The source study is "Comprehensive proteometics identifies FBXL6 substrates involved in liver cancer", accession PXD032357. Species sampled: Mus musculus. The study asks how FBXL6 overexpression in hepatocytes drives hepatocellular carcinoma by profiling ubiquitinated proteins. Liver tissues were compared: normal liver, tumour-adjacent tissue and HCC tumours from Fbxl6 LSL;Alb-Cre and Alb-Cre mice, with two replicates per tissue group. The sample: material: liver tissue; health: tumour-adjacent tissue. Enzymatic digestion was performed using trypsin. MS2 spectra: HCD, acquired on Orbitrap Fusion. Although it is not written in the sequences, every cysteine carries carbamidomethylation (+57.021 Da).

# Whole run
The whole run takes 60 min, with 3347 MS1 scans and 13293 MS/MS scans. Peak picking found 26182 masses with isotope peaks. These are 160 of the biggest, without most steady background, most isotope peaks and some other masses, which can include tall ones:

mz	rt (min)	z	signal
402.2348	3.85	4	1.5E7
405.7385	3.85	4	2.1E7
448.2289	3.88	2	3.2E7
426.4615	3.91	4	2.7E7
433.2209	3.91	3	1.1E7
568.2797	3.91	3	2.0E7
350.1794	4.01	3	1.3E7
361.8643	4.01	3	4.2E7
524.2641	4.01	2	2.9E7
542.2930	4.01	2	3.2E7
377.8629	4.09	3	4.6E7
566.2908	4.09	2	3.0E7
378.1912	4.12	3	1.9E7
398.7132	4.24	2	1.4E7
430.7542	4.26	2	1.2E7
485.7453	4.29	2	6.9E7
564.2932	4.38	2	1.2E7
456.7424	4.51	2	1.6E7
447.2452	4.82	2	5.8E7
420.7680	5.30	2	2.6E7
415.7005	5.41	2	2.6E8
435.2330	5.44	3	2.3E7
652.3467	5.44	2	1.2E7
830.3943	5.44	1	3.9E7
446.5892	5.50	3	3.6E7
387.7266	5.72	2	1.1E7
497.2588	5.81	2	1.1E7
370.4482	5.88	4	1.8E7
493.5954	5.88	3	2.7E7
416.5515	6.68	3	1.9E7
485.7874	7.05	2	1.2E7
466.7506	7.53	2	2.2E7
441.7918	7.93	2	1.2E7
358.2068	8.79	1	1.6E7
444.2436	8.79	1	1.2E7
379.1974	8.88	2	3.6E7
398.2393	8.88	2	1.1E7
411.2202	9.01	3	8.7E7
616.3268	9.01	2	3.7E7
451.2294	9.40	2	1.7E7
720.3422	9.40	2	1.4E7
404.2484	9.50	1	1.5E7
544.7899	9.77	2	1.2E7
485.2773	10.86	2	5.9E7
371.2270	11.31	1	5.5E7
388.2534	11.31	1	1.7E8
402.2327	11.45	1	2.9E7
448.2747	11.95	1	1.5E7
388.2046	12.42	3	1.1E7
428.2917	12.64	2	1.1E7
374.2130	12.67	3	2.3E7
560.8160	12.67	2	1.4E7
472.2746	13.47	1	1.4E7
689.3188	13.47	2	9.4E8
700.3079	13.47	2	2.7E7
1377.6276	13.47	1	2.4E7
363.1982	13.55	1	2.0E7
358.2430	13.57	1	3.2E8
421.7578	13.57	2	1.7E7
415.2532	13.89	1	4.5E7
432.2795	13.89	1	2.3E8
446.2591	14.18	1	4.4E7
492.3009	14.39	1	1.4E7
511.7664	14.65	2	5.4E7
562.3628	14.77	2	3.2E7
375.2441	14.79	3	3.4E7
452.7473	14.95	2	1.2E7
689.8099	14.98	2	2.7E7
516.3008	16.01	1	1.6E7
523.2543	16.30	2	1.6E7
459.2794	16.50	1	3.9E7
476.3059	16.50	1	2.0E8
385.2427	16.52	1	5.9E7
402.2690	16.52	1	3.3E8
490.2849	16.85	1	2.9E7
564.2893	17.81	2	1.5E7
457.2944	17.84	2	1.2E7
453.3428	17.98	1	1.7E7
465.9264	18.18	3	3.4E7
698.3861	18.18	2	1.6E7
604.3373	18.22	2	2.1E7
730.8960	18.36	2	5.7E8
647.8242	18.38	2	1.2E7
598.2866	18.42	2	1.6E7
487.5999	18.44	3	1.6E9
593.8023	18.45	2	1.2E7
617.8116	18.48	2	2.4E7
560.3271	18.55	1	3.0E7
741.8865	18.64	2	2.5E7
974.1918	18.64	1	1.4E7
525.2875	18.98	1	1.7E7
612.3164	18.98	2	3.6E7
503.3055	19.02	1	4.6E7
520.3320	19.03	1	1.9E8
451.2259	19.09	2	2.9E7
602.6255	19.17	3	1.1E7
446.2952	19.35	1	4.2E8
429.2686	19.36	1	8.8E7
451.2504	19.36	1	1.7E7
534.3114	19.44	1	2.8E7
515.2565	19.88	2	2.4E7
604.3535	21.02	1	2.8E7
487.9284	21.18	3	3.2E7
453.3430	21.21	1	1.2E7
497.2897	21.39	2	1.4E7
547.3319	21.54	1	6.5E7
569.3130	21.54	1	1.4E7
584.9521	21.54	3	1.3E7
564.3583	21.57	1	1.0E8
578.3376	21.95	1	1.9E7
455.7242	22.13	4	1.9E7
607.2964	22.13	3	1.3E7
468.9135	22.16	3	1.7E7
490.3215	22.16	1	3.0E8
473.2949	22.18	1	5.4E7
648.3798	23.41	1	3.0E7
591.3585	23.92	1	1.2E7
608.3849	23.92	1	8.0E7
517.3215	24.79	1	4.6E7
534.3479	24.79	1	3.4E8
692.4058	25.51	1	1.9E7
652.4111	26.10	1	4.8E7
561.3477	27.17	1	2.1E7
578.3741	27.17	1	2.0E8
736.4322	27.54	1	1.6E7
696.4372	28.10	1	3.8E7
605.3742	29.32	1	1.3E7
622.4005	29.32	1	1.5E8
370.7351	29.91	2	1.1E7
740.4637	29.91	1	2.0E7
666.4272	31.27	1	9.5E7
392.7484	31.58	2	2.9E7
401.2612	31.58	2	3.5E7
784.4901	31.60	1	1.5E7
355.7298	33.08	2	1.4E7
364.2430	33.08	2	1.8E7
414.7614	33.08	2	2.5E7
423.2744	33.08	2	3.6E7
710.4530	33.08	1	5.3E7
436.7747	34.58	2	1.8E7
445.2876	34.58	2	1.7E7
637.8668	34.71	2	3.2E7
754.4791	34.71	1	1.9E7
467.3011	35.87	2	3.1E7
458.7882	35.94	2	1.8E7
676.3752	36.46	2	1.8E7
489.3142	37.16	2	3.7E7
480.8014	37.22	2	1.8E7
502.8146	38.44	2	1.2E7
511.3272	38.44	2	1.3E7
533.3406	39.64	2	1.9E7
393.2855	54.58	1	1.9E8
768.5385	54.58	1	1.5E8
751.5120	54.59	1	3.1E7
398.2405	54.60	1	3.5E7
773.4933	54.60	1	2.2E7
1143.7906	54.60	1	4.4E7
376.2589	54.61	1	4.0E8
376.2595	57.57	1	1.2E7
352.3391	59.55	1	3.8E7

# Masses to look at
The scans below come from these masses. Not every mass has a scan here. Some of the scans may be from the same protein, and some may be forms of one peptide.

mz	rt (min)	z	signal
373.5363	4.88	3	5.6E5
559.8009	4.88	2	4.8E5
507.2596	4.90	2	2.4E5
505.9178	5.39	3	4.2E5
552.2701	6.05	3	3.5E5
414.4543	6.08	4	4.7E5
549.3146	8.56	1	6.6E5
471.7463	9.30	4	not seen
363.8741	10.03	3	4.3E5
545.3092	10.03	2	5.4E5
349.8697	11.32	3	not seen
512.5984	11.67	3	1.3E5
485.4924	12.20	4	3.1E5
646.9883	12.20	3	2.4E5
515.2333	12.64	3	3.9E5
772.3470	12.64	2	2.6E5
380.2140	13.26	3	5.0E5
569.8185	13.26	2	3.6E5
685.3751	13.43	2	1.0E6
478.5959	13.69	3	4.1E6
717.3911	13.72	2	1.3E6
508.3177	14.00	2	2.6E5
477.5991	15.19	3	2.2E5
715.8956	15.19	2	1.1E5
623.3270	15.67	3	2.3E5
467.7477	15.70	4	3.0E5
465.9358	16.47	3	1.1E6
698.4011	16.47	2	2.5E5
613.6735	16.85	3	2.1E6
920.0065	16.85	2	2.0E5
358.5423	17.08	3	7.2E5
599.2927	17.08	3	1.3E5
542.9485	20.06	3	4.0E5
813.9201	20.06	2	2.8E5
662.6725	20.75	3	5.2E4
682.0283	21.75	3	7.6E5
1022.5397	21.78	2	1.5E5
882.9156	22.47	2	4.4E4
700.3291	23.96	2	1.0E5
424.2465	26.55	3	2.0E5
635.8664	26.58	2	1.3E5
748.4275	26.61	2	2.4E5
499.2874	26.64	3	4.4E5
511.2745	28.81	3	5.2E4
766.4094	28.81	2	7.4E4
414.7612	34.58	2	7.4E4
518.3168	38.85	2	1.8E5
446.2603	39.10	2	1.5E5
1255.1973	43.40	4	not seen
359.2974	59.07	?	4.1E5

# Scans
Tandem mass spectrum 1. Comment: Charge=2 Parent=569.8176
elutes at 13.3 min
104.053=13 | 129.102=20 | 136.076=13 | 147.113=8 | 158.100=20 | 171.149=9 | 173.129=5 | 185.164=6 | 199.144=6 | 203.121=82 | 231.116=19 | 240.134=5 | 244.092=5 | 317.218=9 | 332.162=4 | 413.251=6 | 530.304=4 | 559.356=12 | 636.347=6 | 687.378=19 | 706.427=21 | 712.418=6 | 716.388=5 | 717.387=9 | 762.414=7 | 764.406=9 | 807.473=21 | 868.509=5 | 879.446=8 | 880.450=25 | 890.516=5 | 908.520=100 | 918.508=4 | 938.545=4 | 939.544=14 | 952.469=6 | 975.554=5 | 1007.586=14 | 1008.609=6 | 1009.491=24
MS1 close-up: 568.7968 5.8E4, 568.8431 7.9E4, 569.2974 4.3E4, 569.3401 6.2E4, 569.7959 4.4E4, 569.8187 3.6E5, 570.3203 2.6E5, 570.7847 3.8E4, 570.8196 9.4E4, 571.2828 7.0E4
First choice: MVTTFK(+114.04)GIK
Posterior probability: 0.99
Peak identities: y1 +K at 147.113 | y3 +GI at 317.218 | y4 +K(+114.04) at 559.356 | y5 +F at 706.427 | y6 +T at 807.473 | y7 +T at 908.520 | y8 +V at 1007.586 | b2 +MV at 231.116 | b3 +T at 332.162 | b7 at 879.446 | y1-H2O at 129.102 | y7-H2O at 890.516 | a2 at 203.121 | internal-K(+114.04)GI at 413.251 | immonium M at 104.053

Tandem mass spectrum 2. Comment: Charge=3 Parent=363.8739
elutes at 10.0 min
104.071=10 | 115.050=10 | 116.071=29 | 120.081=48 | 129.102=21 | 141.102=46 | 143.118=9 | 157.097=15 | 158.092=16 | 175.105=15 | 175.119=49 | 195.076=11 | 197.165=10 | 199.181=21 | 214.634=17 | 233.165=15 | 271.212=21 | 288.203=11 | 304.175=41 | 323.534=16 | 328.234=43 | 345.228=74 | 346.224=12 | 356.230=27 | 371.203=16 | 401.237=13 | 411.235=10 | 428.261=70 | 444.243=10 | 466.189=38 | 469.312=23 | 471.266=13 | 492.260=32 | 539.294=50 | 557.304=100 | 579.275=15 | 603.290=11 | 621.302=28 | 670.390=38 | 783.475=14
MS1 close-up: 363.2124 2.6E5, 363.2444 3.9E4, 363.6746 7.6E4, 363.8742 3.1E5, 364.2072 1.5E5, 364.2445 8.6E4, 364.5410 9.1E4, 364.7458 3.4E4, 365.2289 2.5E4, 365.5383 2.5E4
First choice: K(+114.04)LLEM(+15.99)GLR
Posterior probability: 0.99
Peak identities: y1 +R at 175.119 | y2 +L at 288.203 | y3 +G at 345.228 | y4 +M(+15.99) at 492.260 | y5 +E at 621.302 | b2 +K(+114.04)L at 356.230 | b3 +L at 469.312 | y1-NH3 at 158.092 | y4-CH4SO at 428.261 | y5-CH4SO at 557.304 | y5-H2O at 603.290 | y6-CH4SO at 670.390 | y7-CH4SO at 783.475 | a2 at 328.234

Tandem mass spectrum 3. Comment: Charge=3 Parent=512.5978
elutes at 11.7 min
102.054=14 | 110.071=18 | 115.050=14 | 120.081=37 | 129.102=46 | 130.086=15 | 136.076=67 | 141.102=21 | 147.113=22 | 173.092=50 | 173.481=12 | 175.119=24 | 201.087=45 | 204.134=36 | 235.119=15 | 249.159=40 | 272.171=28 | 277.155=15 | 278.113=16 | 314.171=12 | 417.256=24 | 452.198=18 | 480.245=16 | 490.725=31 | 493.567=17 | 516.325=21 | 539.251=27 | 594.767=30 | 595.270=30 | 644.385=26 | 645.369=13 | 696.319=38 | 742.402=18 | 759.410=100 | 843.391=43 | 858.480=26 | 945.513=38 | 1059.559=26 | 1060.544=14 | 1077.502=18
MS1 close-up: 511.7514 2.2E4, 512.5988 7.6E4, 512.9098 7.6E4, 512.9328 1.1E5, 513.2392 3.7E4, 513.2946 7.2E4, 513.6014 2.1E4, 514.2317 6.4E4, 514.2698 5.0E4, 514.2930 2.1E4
First choice: AEIYNSVDQVK(+114.04)R
Posterior probability: 0.99
Peak identities: y1 +R at 175.119 | y2 +K(+114.04) at 417.256 | y3 +V at 516.325 | y4 +Q at 644.385 | y5 +D at 759.410 | y6 +V at 858.480 | y7 +S at 945.513 | y8 +N at 1059.559 | b2 +AE at 201.087 | b3 +I at 314.171 | a2 at 173.092 | internal-IY-CO at 249.159 | internal-IY at 277.155 | internal-YN at 278.113 | immonium E at 102.054 | immonium Y at 136.076

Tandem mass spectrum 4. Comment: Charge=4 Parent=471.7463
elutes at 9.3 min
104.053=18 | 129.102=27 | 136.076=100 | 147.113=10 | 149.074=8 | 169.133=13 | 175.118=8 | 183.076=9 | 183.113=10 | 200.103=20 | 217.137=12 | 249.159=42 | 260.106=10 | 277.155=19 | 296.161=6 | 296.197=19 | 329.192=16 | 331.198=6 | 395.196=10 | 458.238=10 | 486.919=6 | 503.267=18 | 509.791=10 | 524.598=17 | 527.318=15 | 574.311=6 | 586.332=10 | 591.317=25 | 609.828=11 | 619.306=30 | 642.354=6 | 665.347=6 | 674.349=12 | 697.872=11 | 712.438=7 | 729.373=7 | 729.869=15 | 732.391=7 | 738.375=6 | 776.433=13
First choice: AQIPK(+114.04)M(+15.99)EQELKEPGR
Posterior probability: 0.75
Lower-ranked matches: AQIPKM(+15.99)EQELK(+114.04)EPGR [0.10]
Peak identities under the best match: y1 +R at 175.118 | y3 +PG at 329.192 | y4 +E at 458.238 | y5 +K at 586.332 | y12(3+) at 524.598 | b2 +AQ at 200.103 | b2-NH3 at 183.076 | b3-NH3 at 296.161 | immonium M at 104.053

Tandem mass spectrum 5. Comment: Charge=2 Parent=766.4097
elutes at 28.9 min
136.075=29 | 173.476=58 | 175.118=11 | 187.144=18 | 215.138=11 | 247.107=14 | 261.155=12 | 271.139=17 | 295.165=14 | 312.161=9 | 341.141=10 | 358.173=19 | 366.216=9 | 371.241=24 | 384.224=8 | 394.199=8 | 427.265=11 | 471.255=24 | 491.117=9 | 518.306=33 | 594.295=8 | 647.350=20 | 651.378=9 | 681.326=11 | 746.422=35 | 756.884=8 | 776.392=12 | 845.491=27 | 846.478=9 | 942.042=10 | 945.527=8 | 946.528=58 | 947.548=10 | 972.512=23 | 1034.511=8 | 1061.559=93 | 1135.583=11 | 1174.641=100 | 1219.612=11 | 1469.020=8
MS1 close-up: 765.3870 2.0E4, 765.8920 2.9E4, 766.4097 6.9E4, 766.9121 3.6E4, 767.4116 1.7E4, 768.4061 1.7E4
First choice: DK(+114.04)LDTVVEFPVR
Posterior probability: 0.99
Peak identities: y1 +R at 175.118 | y3 +PV at 371.241 | y4 +F at 518.306 | y5 +E at 647.350 | y6 +V at 746.422 | y7 +V at 845.491 | y8 +T at 946.528 | y9 +D at 1061.559 | y10 +L at 1174.641 | b2 +DK(+114.04) at 358.173 | b3 +L at 471.255 | b2-NH3 at 341.141

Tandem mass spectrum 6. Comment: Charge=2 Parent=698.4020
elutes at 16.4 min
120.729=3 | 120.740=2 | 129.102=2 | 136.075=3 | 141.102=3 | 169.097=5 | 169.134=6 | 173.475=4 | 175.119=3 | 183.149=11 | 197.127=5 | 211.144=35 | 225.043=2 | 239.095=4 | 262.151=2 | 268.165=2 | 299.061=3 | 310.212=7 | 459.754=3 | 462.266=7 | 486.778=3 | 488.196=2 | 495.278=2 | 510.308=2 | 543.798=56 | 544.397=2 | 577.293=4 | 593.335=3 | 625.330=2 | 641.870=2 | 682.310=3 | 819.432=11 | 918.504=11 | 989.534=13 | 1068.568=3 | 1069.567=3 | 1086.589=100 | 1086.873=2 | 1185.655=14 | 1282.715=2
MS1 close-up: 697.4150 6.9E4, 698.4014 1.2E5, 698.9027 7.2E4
First choice: LPVPAVK(+114.04)DTVSR
Posterior probability: 0.99
Peak identities: y1 +R at 175.119 | y2 +S at 262.151 | y4 +TV at 462.266 | y5 +D at 577.293 | y6 +K(+114.04) at 819.432 | y7 +V at 918.504 | y7(2+) at 459.754 | y8 +A at 989.534 | y8(2+) at 495.278 | y9 +P at 1086.589 | y9(2+) at 543.798 | y10 +V at 1185.655 | y10(2+) at 593.335 | y11 +P at 1282.715 | b2 +LP at 211.144 | b3 +V at 310.212 | y9-H2O at 1068.568 | y9-NH3 at 1069.567 | a2 at 183.149 | internal-PA-CO at 141.102 | internal-PA at 169.097 | internal-PV-CO at 169.134 | internal-PV at 197.127 | internal-VPA at 268.165 | internal-PAVK(+114.04)D at 625.330

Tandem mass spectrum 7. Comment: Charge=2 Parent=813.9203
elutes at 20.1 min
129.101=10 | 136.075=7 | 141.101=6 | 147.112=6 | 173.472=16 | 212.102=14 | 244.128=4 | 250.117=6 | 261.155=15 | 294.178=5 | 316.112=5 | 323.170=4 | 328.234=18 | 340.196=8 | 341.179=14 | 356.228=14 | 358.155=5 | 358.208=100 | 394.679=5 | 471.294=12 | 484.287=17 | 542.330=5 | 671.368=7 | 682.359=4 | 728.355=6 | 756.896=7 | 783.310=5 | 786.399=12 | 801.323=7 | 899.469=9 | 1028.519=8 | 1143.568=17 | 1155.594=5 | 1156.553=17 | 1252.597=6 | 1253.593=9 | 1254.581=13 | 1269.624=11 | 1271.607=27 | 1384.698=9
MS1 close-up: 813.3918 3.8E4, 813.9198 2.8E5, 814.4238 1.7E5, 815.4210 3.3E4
First choice: K(+114.04)LQDEIDEALPNK
Posterior probability: 0.99
Peak identities: y1 +K at 147.112 | y2 +N at 261.155 | y3 +P at 358.208 | y4 +L at 471.294 | y5 +A at 542.330 | y6 +E at 671.368 | y7 +D at 786.399 | y8 +I at 899.469 | y9 +E at 1028.519 | y10 +D at 1143.568 | y11 +Q at 1271.607 | y12 +L at 1384.698 | b2 +K(+114.04)L at 356.228 | b3 +Q at 484.287 | b5 +DE at 728.355 | b9 at 1156.553 | b10 +L at 1269.624 | y1-H2O at 129.101 | y2-NH3 at 244.128 | y3-H2O at 340.196 | y3-NH3 at 341.179 | y11-H2O at 1253.593 | y11-NH3 at 1254.581 | b10-NH3 at 1252.597 | a2 at 328.234 | internal-PN at 212.102 | internal-DEA at 316.112

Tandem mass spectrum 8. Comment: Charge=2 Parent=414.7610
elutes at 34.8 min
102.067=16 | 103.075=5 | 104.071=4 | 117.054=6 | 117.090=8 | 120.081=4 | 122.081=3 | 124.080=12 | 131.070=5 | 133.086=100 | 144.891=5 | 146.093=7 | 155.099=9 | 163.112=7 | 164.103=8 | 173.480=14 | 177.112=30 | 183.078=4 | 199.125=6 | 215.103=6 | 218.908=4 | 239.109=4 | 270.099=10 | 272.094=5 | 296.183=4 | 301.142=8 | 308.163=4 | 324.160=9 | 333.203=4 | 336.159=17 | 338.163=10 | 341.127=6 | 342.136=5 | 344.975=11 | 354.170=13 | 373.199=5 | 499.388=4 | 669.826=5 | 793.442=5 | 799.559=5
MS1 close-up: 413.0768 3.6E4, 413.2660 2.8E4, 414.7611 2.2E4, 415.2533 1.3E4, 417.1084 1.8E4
First choice: not identified

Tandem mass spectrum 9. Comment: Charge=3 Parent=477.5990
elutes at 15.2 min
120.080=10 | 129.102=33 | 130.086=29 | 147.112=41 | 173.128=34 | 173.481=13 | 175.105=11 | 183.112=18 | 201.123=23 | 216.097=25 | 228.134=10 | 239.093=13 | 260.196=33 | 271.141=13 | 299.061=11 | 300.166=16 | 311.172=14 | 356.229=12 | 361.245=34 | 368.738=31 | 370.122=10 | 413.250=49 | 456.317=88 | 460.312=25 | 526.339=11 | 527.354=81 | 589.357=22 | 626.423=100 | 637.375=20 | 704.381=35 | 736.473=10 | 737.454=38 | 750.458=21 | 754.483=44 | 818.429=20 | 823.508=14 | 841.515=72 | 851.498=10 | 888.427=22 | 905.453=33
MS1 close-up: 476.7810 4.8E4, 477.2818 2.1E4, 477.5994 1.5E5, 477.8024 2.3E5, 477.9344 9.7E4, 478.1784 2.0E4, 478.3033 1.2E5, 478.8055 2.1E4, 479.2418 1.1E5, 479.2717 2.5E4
First choice: GK(+114.04)LLSNDEVTIK
Posterior probability: 0.99
Peak identities: y1 +K at 147.112 | y2 +I at 260.196 | y3 +T at 361.245 | y4 +V at 460.312 | y5 +E at 589.357 | y6 +D at 704.381 | y7 +N at 818.429 | y8 +S at 905.453 | b2 +GK(+114.04) at 300.166 | b3 +L at 413.250 | b4 +L at 526.339 | y1-H2O at 129.102 | y1-NH3 at 130.086 | y8-NH3 at 888.427

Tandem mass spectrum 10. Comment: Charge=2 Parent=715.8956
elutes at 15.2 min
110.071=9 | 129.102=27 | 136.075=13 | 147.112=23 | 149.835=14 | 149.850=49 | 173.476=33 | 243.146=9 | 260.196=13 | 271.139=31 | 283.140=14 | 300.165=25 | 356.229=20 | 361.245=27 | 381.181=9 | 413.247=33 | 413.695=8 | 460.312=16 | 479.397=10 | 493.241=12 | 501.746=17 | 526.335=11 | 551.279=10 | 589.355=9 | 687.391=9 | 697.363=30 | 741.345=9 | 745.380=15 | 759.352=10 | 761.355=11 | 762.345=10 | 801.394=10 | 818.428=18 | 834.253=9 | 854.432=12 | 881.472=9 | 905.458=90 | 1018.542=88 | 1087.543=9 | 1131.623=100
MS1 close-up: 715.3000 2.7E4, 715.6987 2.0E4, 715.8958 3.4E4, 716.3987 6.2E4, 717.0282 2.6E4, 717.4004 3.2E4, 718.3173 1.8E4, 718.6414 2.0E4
Same neutral mass as scan 9, at another charge and at about the same time. The peaks in common include that scan's b4, y1, y2, y3, y4, y5, y7 and y8.
First choice: GK(+114.04)LLSNDEVTIK
Posterior probability: 0.99
Peak identities: y1 +K at 147.112 | y2 +I at 260.196 | y3 +T at 361.245 | y4 +V at 460.312 | y5 +E at 589.355 | y7 +ND at 818.428 | y8 +S at 905.458 | y9 +L at 1018.542 | y10 +L at 1131.623 | y11(2+) +K(+114.04) at 687.391 | b2 +GK(+114.04) at 300.165 | b3 +L at 413.247 | b4 +L at 526.335 | y1-H2O at 129.102 | y7-NH3 at 801.394 | b2-NH3 at 283.140 | internal-K(+114.04)L at 356.229

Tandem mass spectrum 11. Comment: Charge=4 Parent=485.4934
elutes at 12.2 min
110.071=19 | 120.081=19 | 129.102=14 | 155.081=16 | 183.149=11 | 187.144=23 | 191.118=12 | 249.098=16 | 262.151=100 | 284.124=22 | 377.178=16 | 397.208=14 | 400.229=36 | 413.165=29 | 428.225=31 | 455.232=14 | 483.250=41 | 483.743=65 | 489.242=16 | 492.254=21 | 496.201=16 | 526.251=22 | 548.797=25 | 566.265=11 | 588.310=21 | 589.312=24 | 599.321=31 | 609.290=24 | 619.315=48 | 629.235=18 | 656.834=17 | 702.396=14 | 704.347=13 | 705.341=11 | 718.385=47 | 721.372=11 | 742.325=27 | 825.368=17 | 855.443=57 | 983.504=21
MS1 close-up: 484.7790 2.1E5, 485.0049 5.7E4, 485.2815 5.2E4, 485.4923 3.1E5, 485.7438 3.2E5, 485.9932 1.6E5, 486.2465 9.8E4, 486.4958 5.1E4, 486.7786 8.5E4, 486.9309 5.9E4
First choice: IPGEETDTIQHVK(+114.04)DSR
Posterior probability: 0.99
Peak identities: y2 +SR at 262.151 | y3 +D at 377.178 | y4 +K(+114.04) at 619.315 | y5 +V at 718.385 | y6 +H at 855.443 | y6(2+) at 428.225 | y7 +Q at 983.504 | y7(2+) at 492.254 | y8(2+) +I at 548.797 | y9(2+) +T at 599.321 | y10(2+) +D at 656.834 | y15(3+) at 609.290 | b4 at 397.208 | b5 +E at 526.251 | b7 +TD at 742.325 | y7-H2O(2+) at 483.250 | y7-NH3(2+) at 483.743 | b8-H2O at 825.368 | a2 at 183.149 | internal-PG at 155.081 | internal-PGE at 284.124 | internal-PGEE at 413.165 | immonium H at 110.071

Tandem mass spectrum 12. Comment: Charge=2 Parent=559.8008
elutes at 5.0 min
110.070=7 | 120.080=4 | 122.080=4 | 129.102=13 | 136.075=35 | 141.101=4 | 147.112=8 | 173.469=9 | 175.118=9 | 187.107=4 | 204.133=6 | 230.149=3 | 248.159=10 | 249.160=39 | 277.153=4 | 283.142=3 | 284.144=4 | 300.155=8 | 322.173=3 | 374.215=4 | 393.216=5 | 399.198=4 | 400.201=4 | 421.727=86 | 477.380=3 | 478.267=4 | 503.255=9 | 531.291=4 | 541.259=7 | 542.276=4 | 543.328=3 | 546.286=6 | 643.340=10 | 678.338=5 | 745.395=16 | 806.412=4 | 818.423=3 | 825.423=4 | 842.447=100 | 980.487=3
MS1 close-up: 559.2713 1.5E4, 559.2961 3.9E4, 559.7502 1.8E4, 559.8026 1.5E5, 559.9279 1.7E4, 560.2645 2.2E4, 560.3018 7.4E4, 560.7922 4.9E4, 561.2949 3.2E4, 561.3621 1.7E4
First choice: YLPK(+114.04)EQAR
Posterior probability: 0.99
Peak identities: y1 +R at 175.118 | y3 +QA at 374.215 | y4 +E at 503.255 | y6 +PK(+114.04) at 842.447 | y6(2+) at 421.727 | y7(2+) +L at 478.267 | b2 +YL at 277.153 | b5 +PK(+114.04)E at 745.395 | y6-NH3 at 825.423 | a2 at 249.160 | immonium Y at 136.075

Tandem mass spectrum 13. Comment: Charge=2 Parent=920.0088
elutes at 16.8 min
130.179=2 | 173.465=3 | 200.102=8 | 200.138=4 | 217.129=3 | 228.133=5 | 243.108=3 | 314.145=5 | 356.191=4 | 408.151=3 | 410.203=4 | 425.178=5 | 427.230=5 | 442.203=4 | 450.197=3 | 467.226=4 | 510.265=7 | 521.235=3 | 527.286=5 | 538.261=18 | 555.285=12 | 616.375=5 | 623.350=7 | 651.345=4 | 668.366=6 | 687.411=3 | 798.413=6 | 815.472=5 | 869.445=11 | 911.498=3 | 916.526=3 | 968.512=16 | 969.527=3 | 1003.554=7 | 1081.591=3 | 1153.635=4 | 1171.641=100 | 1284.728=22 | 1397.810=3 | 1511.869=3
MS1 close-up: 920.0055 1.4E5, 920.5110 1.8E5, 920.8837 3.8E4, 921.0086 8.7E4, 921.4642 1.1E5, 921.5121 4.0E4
First choice: GAAQNIIPASTGAAK(+114.04)AVGK
Posterior probability: 0.80
Lower-ranked matches: GAAQNIIPASTGAAKAVGK(+114.04) [0.15]
Peak identities under the best match: y5 at 616.375 | y6 +A at 687.411 | y8 +GA at 815.472 | y9 +T at 916.526 | y10 +S at 1003.554 | y12 +PA at 1171.641 | y13 +I at 1284.728 | y14 +I at 1397.810 | y15 +N at 1511.869 | b3 +GAA at 200.102 | b5 +QN at 442.203 | b6 +I at 555.285 | b7 +I at 668.366 | y12-H2O at 1153.635 | b5-NH3 at 425.178 | b6-NH3 at 538.261 | b7-NH3 at 651.345 | p-NH3(2+) at 911.498 | internal-NI-CO at 200.138 | internal-NI at 228.133 | internal-QN at 243.108 | internal-AQN at 314.145 | internal-QNI at 356.191 | internal-AQNI at 427.230

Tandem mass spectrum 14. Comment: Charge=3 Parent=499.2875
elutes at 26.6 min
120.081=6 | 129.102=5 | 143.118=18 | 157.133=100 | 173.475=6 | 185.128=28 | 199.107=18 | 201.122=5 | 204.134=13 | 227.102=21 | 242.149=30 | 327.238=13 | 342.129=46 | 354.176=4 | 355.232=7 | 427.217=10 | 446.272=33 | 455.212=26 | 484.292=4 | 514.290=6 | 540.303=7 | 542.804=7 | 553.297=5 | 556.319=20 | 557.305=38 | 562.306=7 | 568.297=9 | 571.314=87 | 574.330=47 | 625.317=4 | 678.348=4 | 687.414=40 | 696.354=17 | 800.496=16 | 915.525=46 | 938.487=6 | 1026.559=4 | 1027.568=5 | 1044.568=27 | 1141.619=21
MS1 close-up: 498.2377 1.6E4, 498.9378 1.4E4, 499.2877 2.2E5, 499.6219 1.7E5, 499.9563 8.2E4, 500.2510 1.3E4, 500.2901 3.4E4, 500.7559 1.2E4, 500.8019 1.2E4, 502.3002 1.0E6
First choice: AIGLPEDLIQK(+114.04)GK
Posterior probability: 0.99
Peak identities: y2 +GK at 204.134 | y3 +K(+114.04) at 446.272 | y4 +Q at 574.330 | y5 +I at 687.414 | y6 +L at 800.496 | y7 +D at 915.525 | y8 +E at 1044.568 | y9 +P at 1141.619 | y9(2+) at 571.314 | b2 +AI at 185.128 | b3 +G at 242.149 | b4 +L at 355.232 | b7 +PED at 696.354 | y1-H2O at 129.102 | y4-H2O at 556.319 | y4-NH3 at 557.305 | y8-H2O at 1026.559 | y9-H2O(2+) at 562.306 | b7-H2O at 678.348 | a2 at 157.133 | a4 at 327.238 | internal-PE-CO at 199.107 | internal-PE at 227.102 | internal-PED at 342.129 | internal-LPED at 455.212 | internal-PEDLI at 568.297

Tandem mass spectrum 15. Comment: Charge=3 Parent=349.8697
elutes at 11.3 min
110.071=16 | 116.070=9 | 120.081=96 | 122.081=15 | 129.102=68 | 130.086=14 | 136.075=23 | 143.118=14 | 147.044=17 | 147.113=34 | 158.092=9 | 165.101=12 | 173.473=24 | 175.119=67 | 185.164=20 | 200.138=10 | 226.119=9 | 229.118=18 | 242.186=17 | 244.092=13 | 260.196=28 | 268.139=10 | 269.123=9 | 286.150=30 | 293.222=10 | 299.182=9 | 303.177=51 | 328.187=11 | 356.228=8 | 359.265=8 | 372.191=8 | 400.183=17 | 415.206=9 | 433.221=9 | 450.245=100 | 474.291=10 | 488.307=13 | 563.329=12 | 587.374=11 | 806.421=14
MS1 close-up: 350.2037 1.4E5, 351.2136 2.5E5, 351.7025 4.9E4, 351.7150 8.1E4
First choice: LKNELFQR
Posterior probability: 0.98
Peak identities: y1 +R at 175.119 | y2 +Q at 303.177 | y3 +F at 450.245 | y4 +L at 563.329 | y6 +NE at 806.421 | b2 +LK at 242.186 | b3 +N at 356.228 | y1-NH3 at 158.092 | y2-NH3 at 286.150 | y3-NH3 at 433.221 | internal-NE at 244.092 | immonium F at 120.081

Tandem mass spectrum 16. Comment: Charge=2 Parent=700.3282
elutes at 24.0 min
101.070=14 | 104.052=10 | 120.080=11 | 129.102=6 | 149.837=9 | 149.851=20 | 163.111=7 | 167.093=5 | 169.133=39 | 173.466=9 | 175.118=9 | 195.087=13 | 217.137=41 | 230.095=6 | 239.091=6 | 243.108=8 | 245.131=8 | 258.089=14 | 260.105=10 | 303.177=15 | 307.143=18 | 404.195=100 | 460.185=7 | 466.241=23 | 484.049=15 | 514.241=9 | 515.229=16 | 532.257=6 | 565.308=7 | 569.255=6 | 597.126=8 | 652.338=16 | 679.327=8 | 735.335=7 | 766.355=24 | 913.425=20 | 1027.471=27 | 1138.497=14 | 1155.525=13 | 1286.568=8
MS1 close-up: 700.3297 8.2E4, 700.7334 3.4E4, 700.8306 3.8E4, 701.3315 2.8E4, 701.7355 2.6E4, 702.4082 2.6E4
First choice: IMQNFSFQPCK
Posterior probability: 0.99
Peak identities: y2 +CK at 307.143 | y3 +P at 404.195 | y4 +Q at 532.257 | y5 +F at 679.327 | y6 +S at 766.355 | y7 +F at 913.425 | y8 +N at 1027.471 | y8(2+) at 514.241 | y9 +Q at 1155.525 | y10 +M at 1286.568 | b2 +IM at 245.131 | y1-H2O at 129.102 | y4-NH3 at 515.229 | y9-NH3 at 1138.497 | y9-H2O(2+) at 569.255 | a2 at 217.137 | internal-PC-CO at 230.095 | internal-QN at 243.108 | internal-PC at 258.089 | internal-MQ at 260.105 | immonium Q at 101.070 | immonium M at 104.052 | immonium F at 120.080

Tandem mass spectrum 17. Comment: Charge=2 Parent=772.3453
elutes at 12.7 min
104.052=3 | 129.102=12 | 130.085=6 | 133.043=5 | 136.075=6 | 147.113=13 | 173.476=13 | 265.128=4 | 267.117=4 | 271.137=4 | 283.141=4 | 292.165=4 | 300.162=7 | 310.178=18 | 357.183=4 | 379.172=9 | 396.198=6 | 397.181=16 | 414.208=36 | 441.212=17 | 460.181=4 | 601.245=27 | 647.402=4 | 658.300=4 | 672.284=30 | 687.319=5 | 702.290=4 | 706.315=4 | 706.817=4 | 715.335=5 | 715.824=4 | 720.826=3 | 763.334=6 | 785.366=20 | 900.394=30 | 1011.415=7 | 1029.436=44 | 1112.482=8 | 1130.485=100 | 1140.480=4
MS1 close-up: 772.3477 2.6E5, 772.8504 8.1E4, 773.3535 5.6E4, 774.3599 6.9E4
First choice: NGK(+114.04)TEDLACMYK
Posterior probability: 0.99
Peak identities: y1 +K at 147.113 | y2 +Y at 310.178 | y3 +M at 441.212 | y4 +C at 601.245 | y5 +A at 672.284 | y6 +L at 785.366 | y7 +D at 900.394 | y8 +E at 1029.436 | y9 +T at 1130.485 | b3 +NGK(+114.04) at 414.208 | y1-H2O at 129.102 | y1-NH3 at 130.085 | y2-H2O at 292.165 | y8-H2O at 1011.415 | y9-H2O at 1112.482 | y11-H2O(2+) at 706.315 | y11-NH3(2+) at 706.817 | b3-H2O at 396.198 | b3-NH3 at 397.181 | p-H2O(2+) at 763.334 | immonium M at 104.052 | immonium C(cam) at 133.043 | immonium Y at 136.075

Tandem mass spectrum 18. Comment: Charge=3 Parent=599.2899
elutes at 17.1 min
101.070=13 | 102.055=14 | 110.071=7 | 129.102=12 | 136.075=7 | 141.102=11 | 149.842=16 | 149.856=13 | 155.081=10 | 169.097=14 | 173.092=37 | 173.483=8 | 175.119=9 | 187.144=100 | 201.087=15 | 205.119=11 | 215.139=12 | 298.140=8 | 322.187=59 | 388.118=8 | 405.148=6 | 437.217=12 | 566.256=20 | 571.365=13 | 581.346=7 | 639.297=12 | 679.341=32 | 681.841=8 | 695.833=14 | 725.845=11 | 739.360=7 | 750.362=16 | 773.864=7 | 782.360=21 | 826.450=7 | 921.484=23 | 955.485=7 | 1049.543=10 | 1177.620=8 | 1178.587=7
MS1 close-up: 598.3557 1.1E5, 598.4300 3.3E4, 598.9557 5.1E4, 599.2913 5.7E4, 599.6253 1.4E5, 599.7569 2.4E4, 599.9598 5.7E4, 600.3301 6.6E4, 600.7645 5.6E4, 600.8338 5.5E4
First choice: TIQEM(+15.99)QQK(+114.04)LEDFR
Posterior probability: 0.99
Peak identities: y1 +R at 175.119 | y2 +F at 322.187 | y3 +D at 437.217 | y4 +E at 566.256 | y5 +L at 679.341 | y6 +K(+114.04) at 921.484 | y7 +Q at 1049.543 | b2 +TI at 215.139 | y11-H2O(2+) at 782.360 | a2 at 187.144 | immonium Q at 101.070 | immonium E at 102.055

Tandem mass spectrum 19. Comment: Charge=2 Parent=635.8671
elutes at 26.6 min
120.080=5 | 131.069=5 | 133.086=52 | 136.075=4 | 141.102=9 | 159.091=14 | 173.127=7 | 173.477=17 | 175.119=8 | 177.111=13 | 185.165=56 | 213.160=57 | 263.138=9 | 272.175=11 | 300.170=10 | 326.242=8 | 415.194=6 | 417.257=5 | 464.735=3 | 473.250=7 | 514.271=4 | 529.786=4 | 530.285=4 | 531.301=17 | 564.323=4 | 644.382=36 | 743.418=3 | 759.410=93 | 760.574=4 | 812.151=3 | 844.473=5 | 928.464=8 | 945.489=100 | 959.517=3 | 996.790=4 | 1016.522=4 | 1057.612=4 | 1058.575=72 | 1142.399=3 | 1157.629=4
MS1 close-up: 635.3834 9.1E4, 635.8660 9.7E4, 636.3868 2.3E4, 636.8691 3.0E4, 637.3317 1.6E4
First choice: LVLWDINK(+114.04)R
Posterior probability: 0.99
Peak identities: y1 +R at 175.119 | y2 +K(+114.04) at 417.257 | y3 +N at 531.301 | y4 +I at 644.382 | y5 +D at 759.410 | y6 +W at 945.489 | y6(2+) at 473.250 | y7 +L at 1058.575 | y7(2+) at 529.786 | b2 +LV at 213.160 | b3 +L at 326.242 | y3-NH3 at 514.271 | y6-NH3 at 928.464 | y6-NH3(2+) at 464.735 | a2 at 185.165 | internal-LW-CO at 272.175 | internal-LW at 300.170 | internal-LWD at 415.194 | immonium W at 159.091 | y7(2+) 13C at 530.285

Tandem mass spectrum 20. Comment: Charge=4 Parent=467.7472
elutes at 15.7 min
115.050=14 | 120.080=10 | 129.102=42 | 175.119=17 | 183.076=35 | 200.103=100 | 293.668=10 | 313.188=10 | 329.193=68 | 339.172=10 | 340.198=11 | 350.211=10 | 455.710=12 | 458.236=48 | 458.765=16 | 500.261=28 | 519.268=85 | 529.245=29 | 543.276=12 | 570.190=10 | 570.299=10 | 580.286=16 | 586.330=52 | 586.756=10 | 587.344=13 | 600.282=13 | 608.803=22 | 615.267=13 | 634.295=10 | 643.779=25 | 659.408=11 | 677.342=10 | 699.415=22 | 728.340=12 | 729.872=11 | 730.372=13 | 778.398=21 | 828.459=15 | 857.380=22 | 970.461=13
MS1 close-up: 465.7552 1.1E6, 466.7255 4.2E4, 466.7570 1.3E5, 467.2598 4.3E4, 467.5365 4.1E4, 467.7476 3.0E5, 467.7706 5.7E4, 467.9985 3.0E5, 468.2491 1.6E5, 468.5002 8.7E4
First choice: AQIPK(+114.04)MEQELKEPGR
Posterior probability: 0.99
Peak identities: y1 +R at 175.119 | y3 +PG at 329.193 | y4 +E at 458.236 | y5 +K at 586.330 | y5(2+) at 293.668 | y6 +L at 699.415 | y6(2+) at 350.211 | y7 +E at 828.459 | y10(2+) +MEQ at 608.803 | y11(2+) +K(+114.04) at 729.872 | y12(2+) +P at 778.398 | y12(3+) at 519.268 | b2 +AQ at 200.103 | b3 +I at 313.188 | b2-NH3 at 183.076 | internal-PK(+114.04) at 340.198 | internal-PK(+114.04)ME at 600.282 | internal-PK(+114.04)MEQ at 728.340 | internal-PK(+114.04)MEQE at 857.380 | y11(2+) 13C at 730.372

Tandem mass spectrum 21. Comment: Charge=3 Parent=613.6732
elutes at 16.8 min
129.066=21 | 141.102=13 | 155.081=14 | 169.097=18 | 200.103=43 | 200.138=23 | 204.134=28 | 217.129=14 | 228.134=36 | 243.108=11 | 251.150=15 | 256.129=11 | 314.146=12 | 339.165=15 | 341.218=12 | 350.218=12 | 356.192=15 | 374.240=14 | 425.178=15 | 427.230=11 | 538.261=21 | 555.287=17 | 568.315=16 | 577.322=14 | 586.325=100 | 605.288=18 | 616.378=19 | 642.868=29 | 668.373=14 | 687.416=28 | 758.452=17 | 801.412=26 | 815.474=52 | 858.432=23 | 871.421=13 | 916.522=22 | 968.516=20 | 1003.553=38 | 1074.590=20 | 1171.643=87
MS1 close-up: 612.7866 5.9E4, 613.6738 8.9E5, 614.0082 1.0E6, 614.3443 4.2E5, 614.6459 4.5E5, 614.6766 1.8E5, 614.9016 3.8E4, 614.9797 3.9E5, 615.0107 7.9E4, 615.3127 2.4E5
First choice: GAAQNIIPASTGAAK(+114.04)AVGK
Posterior probability: 0.99
Peak identities: y2 +GK at 204.134 | y4 +AV at 374.240 | y5 +K(+114.04) at 616.378 | y6 +A at 687.416 | y7 +A at 758.452 | y8 +G at 815.474 | y9 +T at 916.522 | y10 +S at 1003.553 | y11 +A at 1074.590 | y12 +P at 1171.643 | y12(2+) at 586.325 | y13(2+) +I at 642.868 | b2 +GA at 129.066 | b3 +A at 200.103 | b6 +QNI at 555.287 | b7 +I at 668.373 | y12-H2O(2+) at 577.322 | b5-NH3 at 425.178 | b6-NH3 at 538.261 | internal-PA-CO at 141.102 | internal-PA at 169.097 | internal-NI-CO at 200.138 | internal-NI at 228.134 | internal-QN at 243.108 | internal-PAS at 256.129 | internal-AQN at 314.146 | internal-NII at 341.218 | internal-QNI at 356.192 | internal-AQNI at 427.230

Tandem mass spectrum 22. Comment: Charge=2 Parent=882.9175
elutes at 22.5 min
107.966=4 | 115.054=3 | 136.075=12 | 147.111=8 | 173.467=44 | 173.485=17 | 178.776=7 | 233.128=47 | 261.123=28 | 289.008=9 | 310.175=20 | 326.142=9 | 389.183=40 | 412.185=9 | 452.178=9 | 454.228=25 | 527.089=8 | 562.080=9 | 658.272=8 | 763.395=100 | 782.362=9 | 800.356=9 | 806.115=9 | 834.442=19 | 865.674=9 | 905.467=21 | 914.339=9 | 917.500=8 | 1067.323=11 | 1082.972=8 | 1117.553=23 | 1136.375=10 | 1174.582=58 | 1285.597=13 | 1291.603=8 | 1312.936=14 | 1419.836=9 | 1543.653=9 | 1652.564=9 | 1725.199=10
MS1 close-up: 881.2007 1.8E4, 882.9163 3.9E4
First choice: MAPYQGPDAAPGALDYK
Posterior probability: 0.90
Peak identities: y1 +K at 147.111 | y2 +Y at 310.175 | y7 at 763.395 | y8 +A at 834.442 | y9 +A at 905.467 | y11 +PD at 1117.553 | y12 +G at 1174.582 | y13-NH3 at 1285.597 | internal-PYQ at 389.183 | internal-PGALD at 454.228 | immonium Y at 136.075

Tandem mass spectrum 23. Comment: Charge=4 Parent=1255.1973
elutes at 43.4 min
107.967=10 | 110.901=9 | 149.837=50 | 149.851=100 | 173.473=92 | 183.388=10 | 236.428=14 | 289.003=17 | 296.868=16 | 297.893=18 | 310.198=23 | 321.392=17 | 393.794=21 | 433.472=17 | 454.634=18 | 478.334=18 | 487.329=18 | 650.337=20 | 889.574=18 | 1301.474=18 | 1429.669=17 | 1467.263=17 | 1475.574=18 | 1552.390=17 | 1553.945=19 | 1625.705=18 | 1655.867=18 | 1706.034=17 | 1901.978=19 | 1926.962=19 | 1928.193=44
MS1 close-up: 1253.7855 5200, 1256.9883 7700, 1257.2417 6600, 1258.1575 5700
First choice: unknown

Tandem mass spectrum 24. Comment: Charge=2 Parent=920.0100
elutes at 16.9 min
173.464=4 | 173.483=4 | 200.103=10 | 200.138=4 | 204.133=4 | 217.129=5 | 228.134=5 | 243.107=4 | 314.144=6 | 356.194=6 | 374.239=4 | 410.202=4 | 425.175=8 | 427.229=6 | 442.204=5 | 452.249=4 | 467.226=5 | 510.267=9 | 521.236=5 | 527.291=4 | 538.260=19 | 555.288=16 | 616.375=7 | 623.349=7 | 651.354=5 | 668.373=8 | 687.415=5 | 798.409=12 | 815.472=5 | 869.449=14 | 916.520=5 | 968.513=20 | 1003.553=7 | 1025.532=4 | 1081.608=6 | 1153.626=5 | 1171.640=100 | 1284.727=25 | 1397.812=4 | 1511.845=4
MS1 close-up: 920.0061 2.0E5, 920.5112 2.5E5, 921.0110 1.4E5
Same neutral mass as scan 21, in a different charge state and at about the same time. The peaks in common include scan 21's y2, y4, y5, y6, y8, y9, y10 and y12.
First choice: GAAQNIIPASTGAAK(+114.04)AVGK
Posterior probability: 0.99
Peak identities: y2 +GK at 204.133 | y4 +AV at 374.239 | y5 +K(+114.04) at 616.375 | y6 +A at 687.415 | y8 +GA at 815.472 | y9 +T at 916.520 | y10 +S at 1003.553 | y12 +PA at 1171.640 | y13 +I at 1284.727 | y14 +I at 1397.812 | y15 +N at 1511.845 | b3 +GAA at 200.103 | b5 +QN at 442.204 | b6 +I at 555.288 | b7 +I at 668.373 | y12-H2O at 1153.626 | b5-NH3 at 425.175 | b6-NH3 at 538.260 | a6 at 527.291 | internal-NI-CO at 200.138 | internal-NI at 228.134 | internal-QN at 243.107 | internal-AQN at 314.144 | internal-QNI at 356.194 | internal-AQNI at 427.229

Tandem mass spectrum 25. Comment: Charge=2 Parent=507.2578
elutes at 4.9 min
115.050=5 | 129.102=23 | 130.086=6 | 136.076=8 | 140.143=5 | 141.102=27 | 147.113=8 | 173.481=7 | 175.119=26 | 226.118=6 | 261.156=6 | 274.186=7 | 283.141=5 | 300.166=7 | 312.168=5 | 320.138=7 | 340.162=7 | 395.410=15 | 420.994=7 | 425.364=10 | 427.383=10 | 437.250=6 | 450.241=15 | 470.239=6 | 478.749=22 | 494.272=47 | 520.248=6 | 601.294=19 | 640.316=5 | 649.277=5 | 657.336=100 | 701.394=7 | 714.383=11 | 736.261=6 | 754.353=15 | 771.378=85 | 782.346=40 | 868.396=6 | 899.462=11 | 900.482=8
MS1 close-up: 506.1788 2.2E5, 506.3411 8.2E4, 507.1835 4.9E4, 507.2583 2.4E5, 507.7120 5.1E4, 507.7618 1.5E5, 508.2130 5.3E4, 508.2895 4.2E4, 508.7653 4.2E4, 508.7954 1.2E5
First choice: K(+114.04)NYGYVR
Posterior probability: 0.90
Peak identities: y1 +R at 175.119 | y2 +V at 274.186 | y3 +Y at 437.250 | y4 +G at 494.272 | y5 +Y at 657.336 | y6 +N at 771.378 | b3 +K(+114.04)NY at 520.248 | y6-NH3 at 754.353 | b2-NH3 at 340.162 | immonium Y at 136.076

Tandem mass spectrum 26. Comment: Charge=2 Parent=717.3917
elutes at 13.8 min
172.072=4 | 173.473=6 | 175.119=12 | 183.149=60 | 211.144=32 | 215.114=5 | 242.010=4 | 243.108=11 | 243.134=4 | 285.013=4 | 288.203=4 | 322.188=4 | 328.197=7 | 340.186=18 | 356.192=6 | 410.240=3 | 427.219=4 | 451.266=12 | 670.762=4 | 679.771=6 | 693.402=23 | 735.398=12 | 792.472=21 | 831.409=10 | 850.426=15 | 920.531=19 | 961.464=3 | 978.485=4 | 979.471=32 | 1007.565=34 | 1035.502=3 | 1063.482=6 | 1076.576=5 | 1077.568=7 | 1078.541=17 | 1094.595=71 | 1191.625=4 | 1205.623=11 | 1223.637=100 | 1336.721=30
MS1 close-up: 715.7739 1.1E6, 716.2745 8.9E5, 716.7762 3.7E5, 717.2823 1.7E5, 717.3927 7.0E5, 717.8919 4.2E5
First choice: PLESSQVK(+114.04)YLR
Posterior probability: 0.99
Peak identities: y1 +R at 175.119 | y2 +L at 288.203 | y3 +Y at 451.266 | y4 +K(+114.04) at 693.402 | y5 +V at 792.472 | y6 +Q at 920.531 | y7 +S at 1007.565 | y8 +S at 1094.595 | y9 +E at 1223.637 | y10 +L at 1336.721 | b2 +PL at 211.144 | b3 +E at 340.186 | b4 +S at 427.219 | y8-H2O at 1076.576 | y8-NH3 at 1077.568 | y9-H2O at 1205.623 | a2 at 183.149 | internal-LE at 243.134

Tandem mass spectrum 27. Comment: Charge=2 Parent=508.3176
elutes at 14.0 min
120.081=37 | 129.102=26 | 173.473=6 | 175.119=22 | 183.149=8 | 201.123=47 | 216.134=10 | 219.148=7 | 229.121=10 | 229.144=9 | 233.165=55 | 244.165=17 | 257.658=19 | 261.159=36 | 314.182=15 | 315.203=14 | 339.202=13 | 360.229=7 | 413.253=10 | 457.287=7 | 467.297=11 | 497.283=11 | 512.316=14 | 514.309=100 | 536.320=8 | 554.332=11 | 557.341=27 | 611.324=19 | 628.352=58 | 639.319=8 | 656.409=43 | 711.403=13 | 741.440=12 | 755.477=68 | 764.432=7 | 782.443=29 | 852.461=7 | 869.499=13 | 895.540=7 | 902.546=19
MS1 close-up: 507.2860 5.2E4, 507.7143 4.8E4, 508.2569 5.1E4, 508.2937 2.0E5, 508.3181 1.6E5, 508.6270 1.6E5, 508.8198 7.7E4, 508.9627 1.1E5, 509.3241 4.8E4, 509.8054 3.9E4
First choice: LFVVK(+114.04)APK
Posterior probability: 0.99
Peak identities: y2 +PK at 244.165 | y3 +A at 315.203 | y4 +K(+114.04) at 557.341 | y5 +V at 656.409 | y6 +V at 755.477 | y7 +F at 902.546 | b2 +LF at 261.159 | b3 +V at 360.229 | y1-H2O at 129.102 | a2 at 233.165 | internal-VK(+114.04)A at 413.253 | internal-VVK(+114.04)A at 512.316 | immonium F at 120.081

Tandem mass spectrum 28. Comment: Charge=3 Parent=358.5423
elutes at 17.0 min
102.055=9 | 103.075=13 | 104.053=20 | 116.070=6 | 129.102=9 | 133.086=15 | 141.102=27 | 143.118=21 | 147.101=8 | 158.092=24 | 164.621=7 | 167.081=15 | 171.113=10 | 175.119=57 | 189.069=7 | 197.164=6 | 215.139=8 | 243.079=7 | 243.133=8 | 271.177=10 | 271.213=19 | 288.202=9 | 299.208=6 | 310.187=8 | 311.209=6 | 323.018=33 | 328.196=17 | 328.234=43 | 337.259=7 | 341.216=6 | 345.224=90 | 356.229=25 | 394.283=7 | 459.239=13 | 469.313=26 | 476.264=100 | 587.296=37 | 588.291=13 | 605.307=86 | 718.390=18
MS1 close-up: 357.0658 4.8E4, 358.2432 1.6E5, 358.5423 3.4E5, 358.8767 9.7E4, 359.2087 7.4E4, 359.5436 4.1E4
Against scan 2, the neutral mass is about 15.99 Da lighter. Shared peaks include that scan's b2, b3, y1, y2 and y3. Moved by the same mass: scan 2's y4 to 476.264, y5 to 605.307.
First choice: K(+114.04)LLEMGLR
Posterior probability: 0.99
Peak identities: y1 +R at 175.119 | y2 +L at 288.202 | y3 +G at 345.224 | y4 +M at 476.264 | y5 +E at 605.307 | y6 +L at 718.390 | b2 +K(+114.04)L at 356.229 | b3 +L at 469.313 | y1-NH3 at 158.092 | y2-NH3 at 271.177 | y3-NH3 at 328.196 | y4-NH3 at 459.239 | y5-H2O at 587.296 | a2 at 328.234 | internal-GL-CO at 143.118 | internal-GL at 171.113 | internal-MG at 189.069 | internal-LE-CO at 215.139 | internal-LE at 243.133 | immonium E at 102.055 | immonium M at 104.053

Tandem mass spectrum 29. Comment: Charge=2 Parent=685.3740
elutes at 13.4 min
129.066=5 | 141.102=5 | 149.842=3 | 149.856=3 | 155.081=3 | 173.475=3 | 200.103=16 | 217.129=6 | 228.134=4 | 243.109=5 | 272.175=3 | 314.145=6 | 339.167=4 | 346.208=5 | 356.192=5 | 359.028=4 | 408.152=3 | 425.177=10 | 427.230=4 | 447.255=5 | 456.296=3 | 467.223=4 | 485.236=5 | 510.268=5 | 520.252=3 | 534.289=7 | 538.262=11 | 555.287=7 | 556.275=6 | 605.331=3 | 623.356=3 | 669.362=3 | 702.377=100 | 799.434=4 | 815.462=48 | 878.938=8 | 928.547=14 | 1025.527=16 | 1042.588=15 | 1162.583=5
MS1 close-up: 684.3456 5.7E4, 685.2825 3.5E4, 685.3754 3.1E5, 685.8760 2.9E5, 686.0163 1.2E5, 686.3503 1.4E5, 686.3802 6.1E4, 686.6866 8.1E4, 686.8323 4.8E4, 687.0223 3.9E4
Compared with scan 21, the neutral mass is about 469.26 Da lighter. The peaks in common include scan 21's b2, b3 and b6. Moved by the same mass: that scan's y8 to 346.208 (y4 here), y9 to 447.255 (y5 here), y10 to 534.289 (y6 here), y11 to 605.331 (y7 here), y12 to 702.377 (y8 here).
First choice: GAAQNIIPASTGAAK
Posterior probability: 0.99
Peak identities: y4 at 346.208 | y5 +T at 447.255 | y6 +S at 534.289 | y7 +A at 605.331 | y8 +P at 702.377 | y9 +I at 815.462 | y10 +I at 928.547 | y11 +N at 1042.588 | b2 +GA at 129.066 | b3 +A at 200.103 | b6 +QNI at 555.287 | b5-NH3 at 425.177 | b6-NH3 at 538.262 | internal-NI at 228.134 | internal-QN at 243.109 | internal-AQN at 314.145 | internal-QNI at 356.192 | internal-AQNI at 427.230 | internal-PASTGA at 485.236

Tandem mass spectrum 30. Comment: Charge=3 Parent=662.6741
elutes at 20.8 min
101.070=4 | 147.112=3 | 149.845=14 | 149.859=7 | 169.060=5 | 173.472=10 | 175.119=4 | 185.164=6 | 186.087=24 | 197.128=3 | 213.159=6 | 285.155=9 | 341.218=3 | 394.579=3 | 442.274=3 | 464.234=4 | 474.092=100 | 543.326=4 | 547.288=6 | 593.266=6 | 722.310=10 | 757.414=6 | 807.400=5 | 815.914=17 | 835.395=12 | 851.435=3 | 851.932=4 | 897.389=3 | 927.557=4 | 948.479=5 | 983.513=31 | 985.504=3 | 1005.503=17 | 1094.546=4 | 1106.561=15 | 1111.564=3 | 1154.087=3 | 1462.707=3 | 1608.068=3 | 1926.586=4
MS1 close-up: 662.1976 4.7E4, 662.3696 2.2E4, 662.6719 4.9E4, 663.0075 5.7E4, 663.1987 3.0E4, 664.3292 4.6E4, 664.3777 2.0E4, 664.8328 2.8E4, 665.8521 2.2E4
First choice: GQVAPANK(+114.04)TGILEESMAR
Posterior probability: 0.99
Peak identities: y1 +R at 175.119 | y4 +SMA at 464.234 | y5 +E at 593.266 | y6 +E at 722.310 | y7 +L at 835.395 | y8 +I at 948.479 | y9 +G at 1005.503 | y10 +T at 1106.561 | y12 +NK(+114.04) at 1462.707 | y14(2+) +PA at 815.914 | y15(2+) +A at 851.435 | b2 +GQ at 186.087 | b3 +V at 285.155 | y14-NH3(2+) at 807.400 | b2-NH3 at 169.060 | immonium Q at 101.070 | y15(2+) 13C at 851.932

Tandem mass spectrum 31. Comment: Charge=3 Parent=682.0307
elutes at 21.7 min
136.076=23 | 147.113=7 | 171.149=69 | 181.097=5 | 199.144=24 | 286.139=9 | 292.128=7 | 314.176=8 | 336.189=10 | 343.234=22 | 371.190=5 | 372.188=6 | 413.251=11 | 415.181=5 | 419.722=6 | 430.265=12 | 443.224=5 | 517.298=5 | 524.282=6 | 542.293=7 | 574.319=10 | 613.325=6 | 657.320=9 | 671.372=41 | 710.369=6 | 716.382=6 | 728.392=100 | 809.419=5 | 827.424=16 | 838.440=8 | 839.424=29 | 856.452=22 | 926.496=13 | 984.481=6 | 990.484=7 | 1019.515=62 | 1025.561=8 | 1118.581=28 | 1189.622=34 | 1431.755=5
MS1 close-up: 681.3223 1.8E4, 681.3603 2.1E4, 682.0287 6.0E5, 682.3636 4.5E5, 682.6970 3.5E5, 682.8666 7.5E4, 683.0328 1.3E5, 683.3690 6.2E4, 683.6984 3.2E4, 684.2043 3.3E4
First choice: VVDGLEK(+114.04)AVYQGPGSSPVK
Posterior probability: 0.99
Peak identities: y1 +K at 147.113 | y3 +PV at 343.234 | y4 +S at 430.265 | y5 +S at 517.298 | y6 +G at 574.319 | y7 +P at 671.372 | y7(2+) at 336.189 | y8 +G at 728.392 | y9 +Q at 856.452 | y10 +Y at 1019.515 | y11 +V at 1118.581 | y12 +A at 1189.622 | y13 +K(+114.04) at 1431.755 | y13(2+) at 716.382 | b2 +VV at 199.144 | b4 +DG at 371.190 | b6 +LE at 613.325 | b8 +K(+114.04)A at 926.496 | b9 +V at 1025.561 | y9-NH3 at 839.424 | b7-NH3(2+) at 419.722 | a2 at 171.149 | internal-DGL at 286.139 | internal-YQ at 292.128 | internal-EK(+114.04) at 372.188 | internal-K(+114.04)AV at 413.251 | internal-DGLE at 415.181 | internal-EK(+114.04)A at 443.224 | internal-GLEK(+114.04) at 542.293 | immonium Y at 136.076

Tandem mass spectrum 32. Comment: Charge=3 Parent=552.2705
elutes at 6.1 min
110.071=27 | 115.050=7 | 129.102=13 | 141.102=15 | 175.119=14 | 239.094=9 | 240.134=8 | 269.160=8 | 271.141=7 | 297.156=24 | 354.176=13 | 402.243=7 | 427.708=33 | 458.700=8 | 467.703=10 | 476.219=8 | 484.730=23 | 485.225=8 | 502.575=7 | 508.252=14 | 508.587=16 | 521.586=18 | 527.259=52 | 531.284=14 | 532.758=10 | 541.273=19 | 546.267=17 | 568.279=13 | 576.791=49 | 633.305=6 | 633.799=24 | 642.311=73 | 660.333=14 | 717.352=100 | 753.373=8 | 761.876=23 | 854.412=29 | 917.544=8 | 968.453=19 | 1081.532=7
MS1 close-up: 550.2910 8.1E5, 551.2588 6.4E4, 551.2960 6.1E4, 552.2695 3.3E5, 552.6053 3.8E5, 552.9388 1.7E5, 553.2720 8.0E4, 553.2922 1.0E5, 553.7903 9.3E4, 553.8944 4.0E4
First choice: EK(+114.04)MALNHGEEQVR
Posterior probability: 0.99
Peak identities: y1 +R at 175.119 | y3 +QV at 402.243 | y4 +E at 531.284 | y5 +E at 660.333 | y6 +G at 717.352 | y7 +H at 854.412 | y7(2+) at 427.708 | y8 +N at 968.453 | y8(2+) at 484.730 | y9 +L at 1081.532 | y9(2+) at 541.273 | y10(2+) +A at 576.791 | y11(2+) +M at 642.311 | y8-NH3(2+) at 476.219 | y9-NH3(2+) at 532.758 | y10-NH3(2+) at 568.279 | y11-H2O(2+) at 633.305 | y11-NH3(2+) at 633.799 | b2-H2O at 354.176 | p-H2O(3+) at 546.267 | immonium H at 110.071

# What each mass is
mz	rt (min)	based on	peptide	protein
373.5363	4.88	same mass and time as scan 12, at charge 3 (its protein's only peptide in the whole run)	YLPK(+114.04)EQAR	Gpr182 (rests on one peptide)
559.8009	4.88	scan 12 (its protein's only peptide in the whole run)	YLPK(+114.04)EQAR	Gpr182 (rests on one peptide)
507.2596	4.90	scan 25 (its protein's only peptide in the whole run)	K(+114.04)NYGYVR	Gpam (rests on one peptide)
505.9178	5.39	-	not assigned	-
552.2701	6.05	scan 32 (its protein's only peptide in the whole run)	EK(+114.04)MALNHGEEQVR	Bpgm (rests on one peptide)
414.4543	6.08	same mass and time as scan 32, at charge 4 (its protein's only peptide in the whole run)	EK(+114.04)MALNHGEEQVR	Bpgm (rests on one peptide)
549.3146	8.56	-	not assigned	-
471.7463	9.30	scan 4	AQIPK(+114.04)M(+15.99)EQELKEPGR (site uncertain)	Dcun1d1
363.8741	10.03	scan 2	K(+114.04)LLEM(+15.99)GLR	Naprt
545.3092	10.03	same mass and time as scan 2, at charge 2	K(+114.04)LLEM(+15.99)GLR	Naprt
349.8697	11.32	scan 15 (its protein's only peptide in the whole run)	LKNELFQR	Hadh (rests on one peptide)
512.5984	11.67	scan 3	AEIYNSVDQVK(+114.04)R	Hsd17b13
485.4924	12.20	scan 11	IPGEETDTIQHVK(+114.04)DSR	Cpt1a
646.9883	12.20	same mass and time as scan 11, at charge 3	IPGEETDTIQHVK(+114.04)DSR	Cpt1a
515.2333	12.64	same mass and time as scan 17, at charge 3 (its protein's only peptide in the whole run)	NGK(+114.04)TEDLACMYK	Cul3 (rests on one peptide)
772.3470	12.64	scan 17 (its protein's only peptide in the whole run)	NGK(+114.04)TEDLACMYK	Cul3 (rests on one peptide)
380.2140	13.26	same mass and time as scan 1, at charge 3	MVTTFK(+114.04)GIK	Fabp1
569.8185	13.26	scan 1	MVTTFK(+114.04)GIK	Fabp1
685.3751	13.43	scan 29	GAAQNIIPASTGAAK	Gapdh
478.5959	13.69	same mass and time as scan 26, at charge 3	PLESSQVK(+114.04)YLR	Tfg
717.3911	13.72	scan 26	PLESSQVK(+114.04)YLR	Tfg
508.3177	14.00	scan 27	LFVVK(+114.04)APK	Sec14l2
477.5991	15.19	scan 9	GK(+114.04)LLSNDEVTIK	Tfg
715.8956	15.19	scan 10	GK(+114.04)LLSNDEVTIK	Tfg
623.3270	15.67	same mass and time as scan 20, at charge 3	AQIPK(+114.04)MEQELKEPGR	Dcun1d1
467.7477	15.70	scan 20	AQIPK(+114.04)MEQELKEPGR	Dcun1d1
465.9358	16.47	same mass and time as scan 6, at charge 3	LPVPAVK(+114.04)DTVSR	Cpt1a
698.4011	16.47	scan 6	LPVPAVK(+114.04)DTVSR	Cpt1a
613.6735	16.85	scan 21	GAAQNIIPASTGAAK(+114.04)AVGK	Gapdh
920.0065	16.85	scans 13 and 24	GAAQNIIPASTGAAK(+114.04)AVGK	Gapdh
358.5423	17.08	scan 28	K(+114.04)LLEMGLR	Naprt
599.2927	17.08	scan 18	TIQEM(+15.99)QQK(+114.04)LEDFR	Actn4
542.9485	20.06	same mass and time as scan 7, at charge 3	K(+114.04)LQDEIDEALPNK	Cyp3a11
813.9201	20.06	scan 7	K(+114.04)LQDEIDEALPNK	Cyp3a11
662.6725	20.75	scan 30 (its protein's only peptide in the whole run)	GQVAPANK(+114.04)TGILEESMAR	Synpo (rests on one peptide)
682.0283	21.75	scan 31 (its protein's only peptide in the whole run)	VVDGLEK(+114.04)AVYQGPGSSPVK	Comt (rests on one peptide)
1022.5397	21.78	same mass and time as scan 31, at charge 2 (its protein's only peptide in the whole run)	VVDGLEK(+114.04)AVYQGPGSSPVK	Comt (rests on one peptide)
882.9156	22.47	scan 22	MAPYQGPDAAPGALDYK	Actn4
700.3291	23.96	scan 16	IMQNFSFQPCK	Cyp3a11
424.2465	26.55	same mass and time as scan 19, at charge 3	LVLWDINK(+114.04)R	Hsd17b13
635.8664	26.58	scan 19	LVLWDINK(+114.04)R	Hsd17b13
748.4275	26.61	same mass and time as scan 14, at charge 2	AIGLPEDLIQK(+114.04)GK	Fabp1
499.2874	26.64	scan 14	AIGLPEDLIQK(+114.04)GK	Fabp1
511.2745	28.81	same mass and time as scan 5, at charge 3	DK(+114.04)LDTVVEFPVR	Usp4
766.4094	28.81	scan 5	DK(+114.04)LDTVVEFPVR	Usp4
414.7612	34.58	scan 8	not assigned	-
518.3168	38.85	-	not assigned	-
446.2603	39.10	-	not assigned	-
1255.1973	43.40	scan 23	not assigned	-
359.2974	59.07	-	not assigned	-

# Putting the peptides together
- Scans 1 and 14: 2 peptides of Fatty acid-binding protein, liver (Fabp1, P12710). These scans cover residues 21-33 and 91-99 of its 127 residues.
- Scans 3 and 19: 2 peptides of 17-beta-hydroxysteroid dehydrogenase 13 (Hsd17b13, Q8VCR2). These scans cover residues 63-71 and 98-109 of its 304 residues.
- Scans 6 and 11: 2 peptides of Carnitine O-palmitoyltransferase 1, liver isoform (Cpt1a, P97742). These scans cover residues 174-185 and 317-332 of its 773 residues.
- Scans 7 and 16: 2 peptides of Cytochrome P450 3A11 (Cyp3a11, Q64459). These scans cover residues 331-343 and 460-470 of its 504 residues.
- Scans 9, 10 and 26: 2 peptides of TFG protein (Tfg, Q9Z1A1). These scans cover residues 46-57 and 96-106 of its 397 residues.
- Scans 13, 21, 24 and 29: 2 peptides of Glyceraldehyde-3-phosphate dehydrogenase (Gapdh, P16858). These scans cover residues 199-217 of its 333 residues.
- Scans 18 and 22: 2 peptides of Alpha-actinin-4 (Actn4, P57780). These scans cover residues 325-337 and 884-900 of its 912 residues.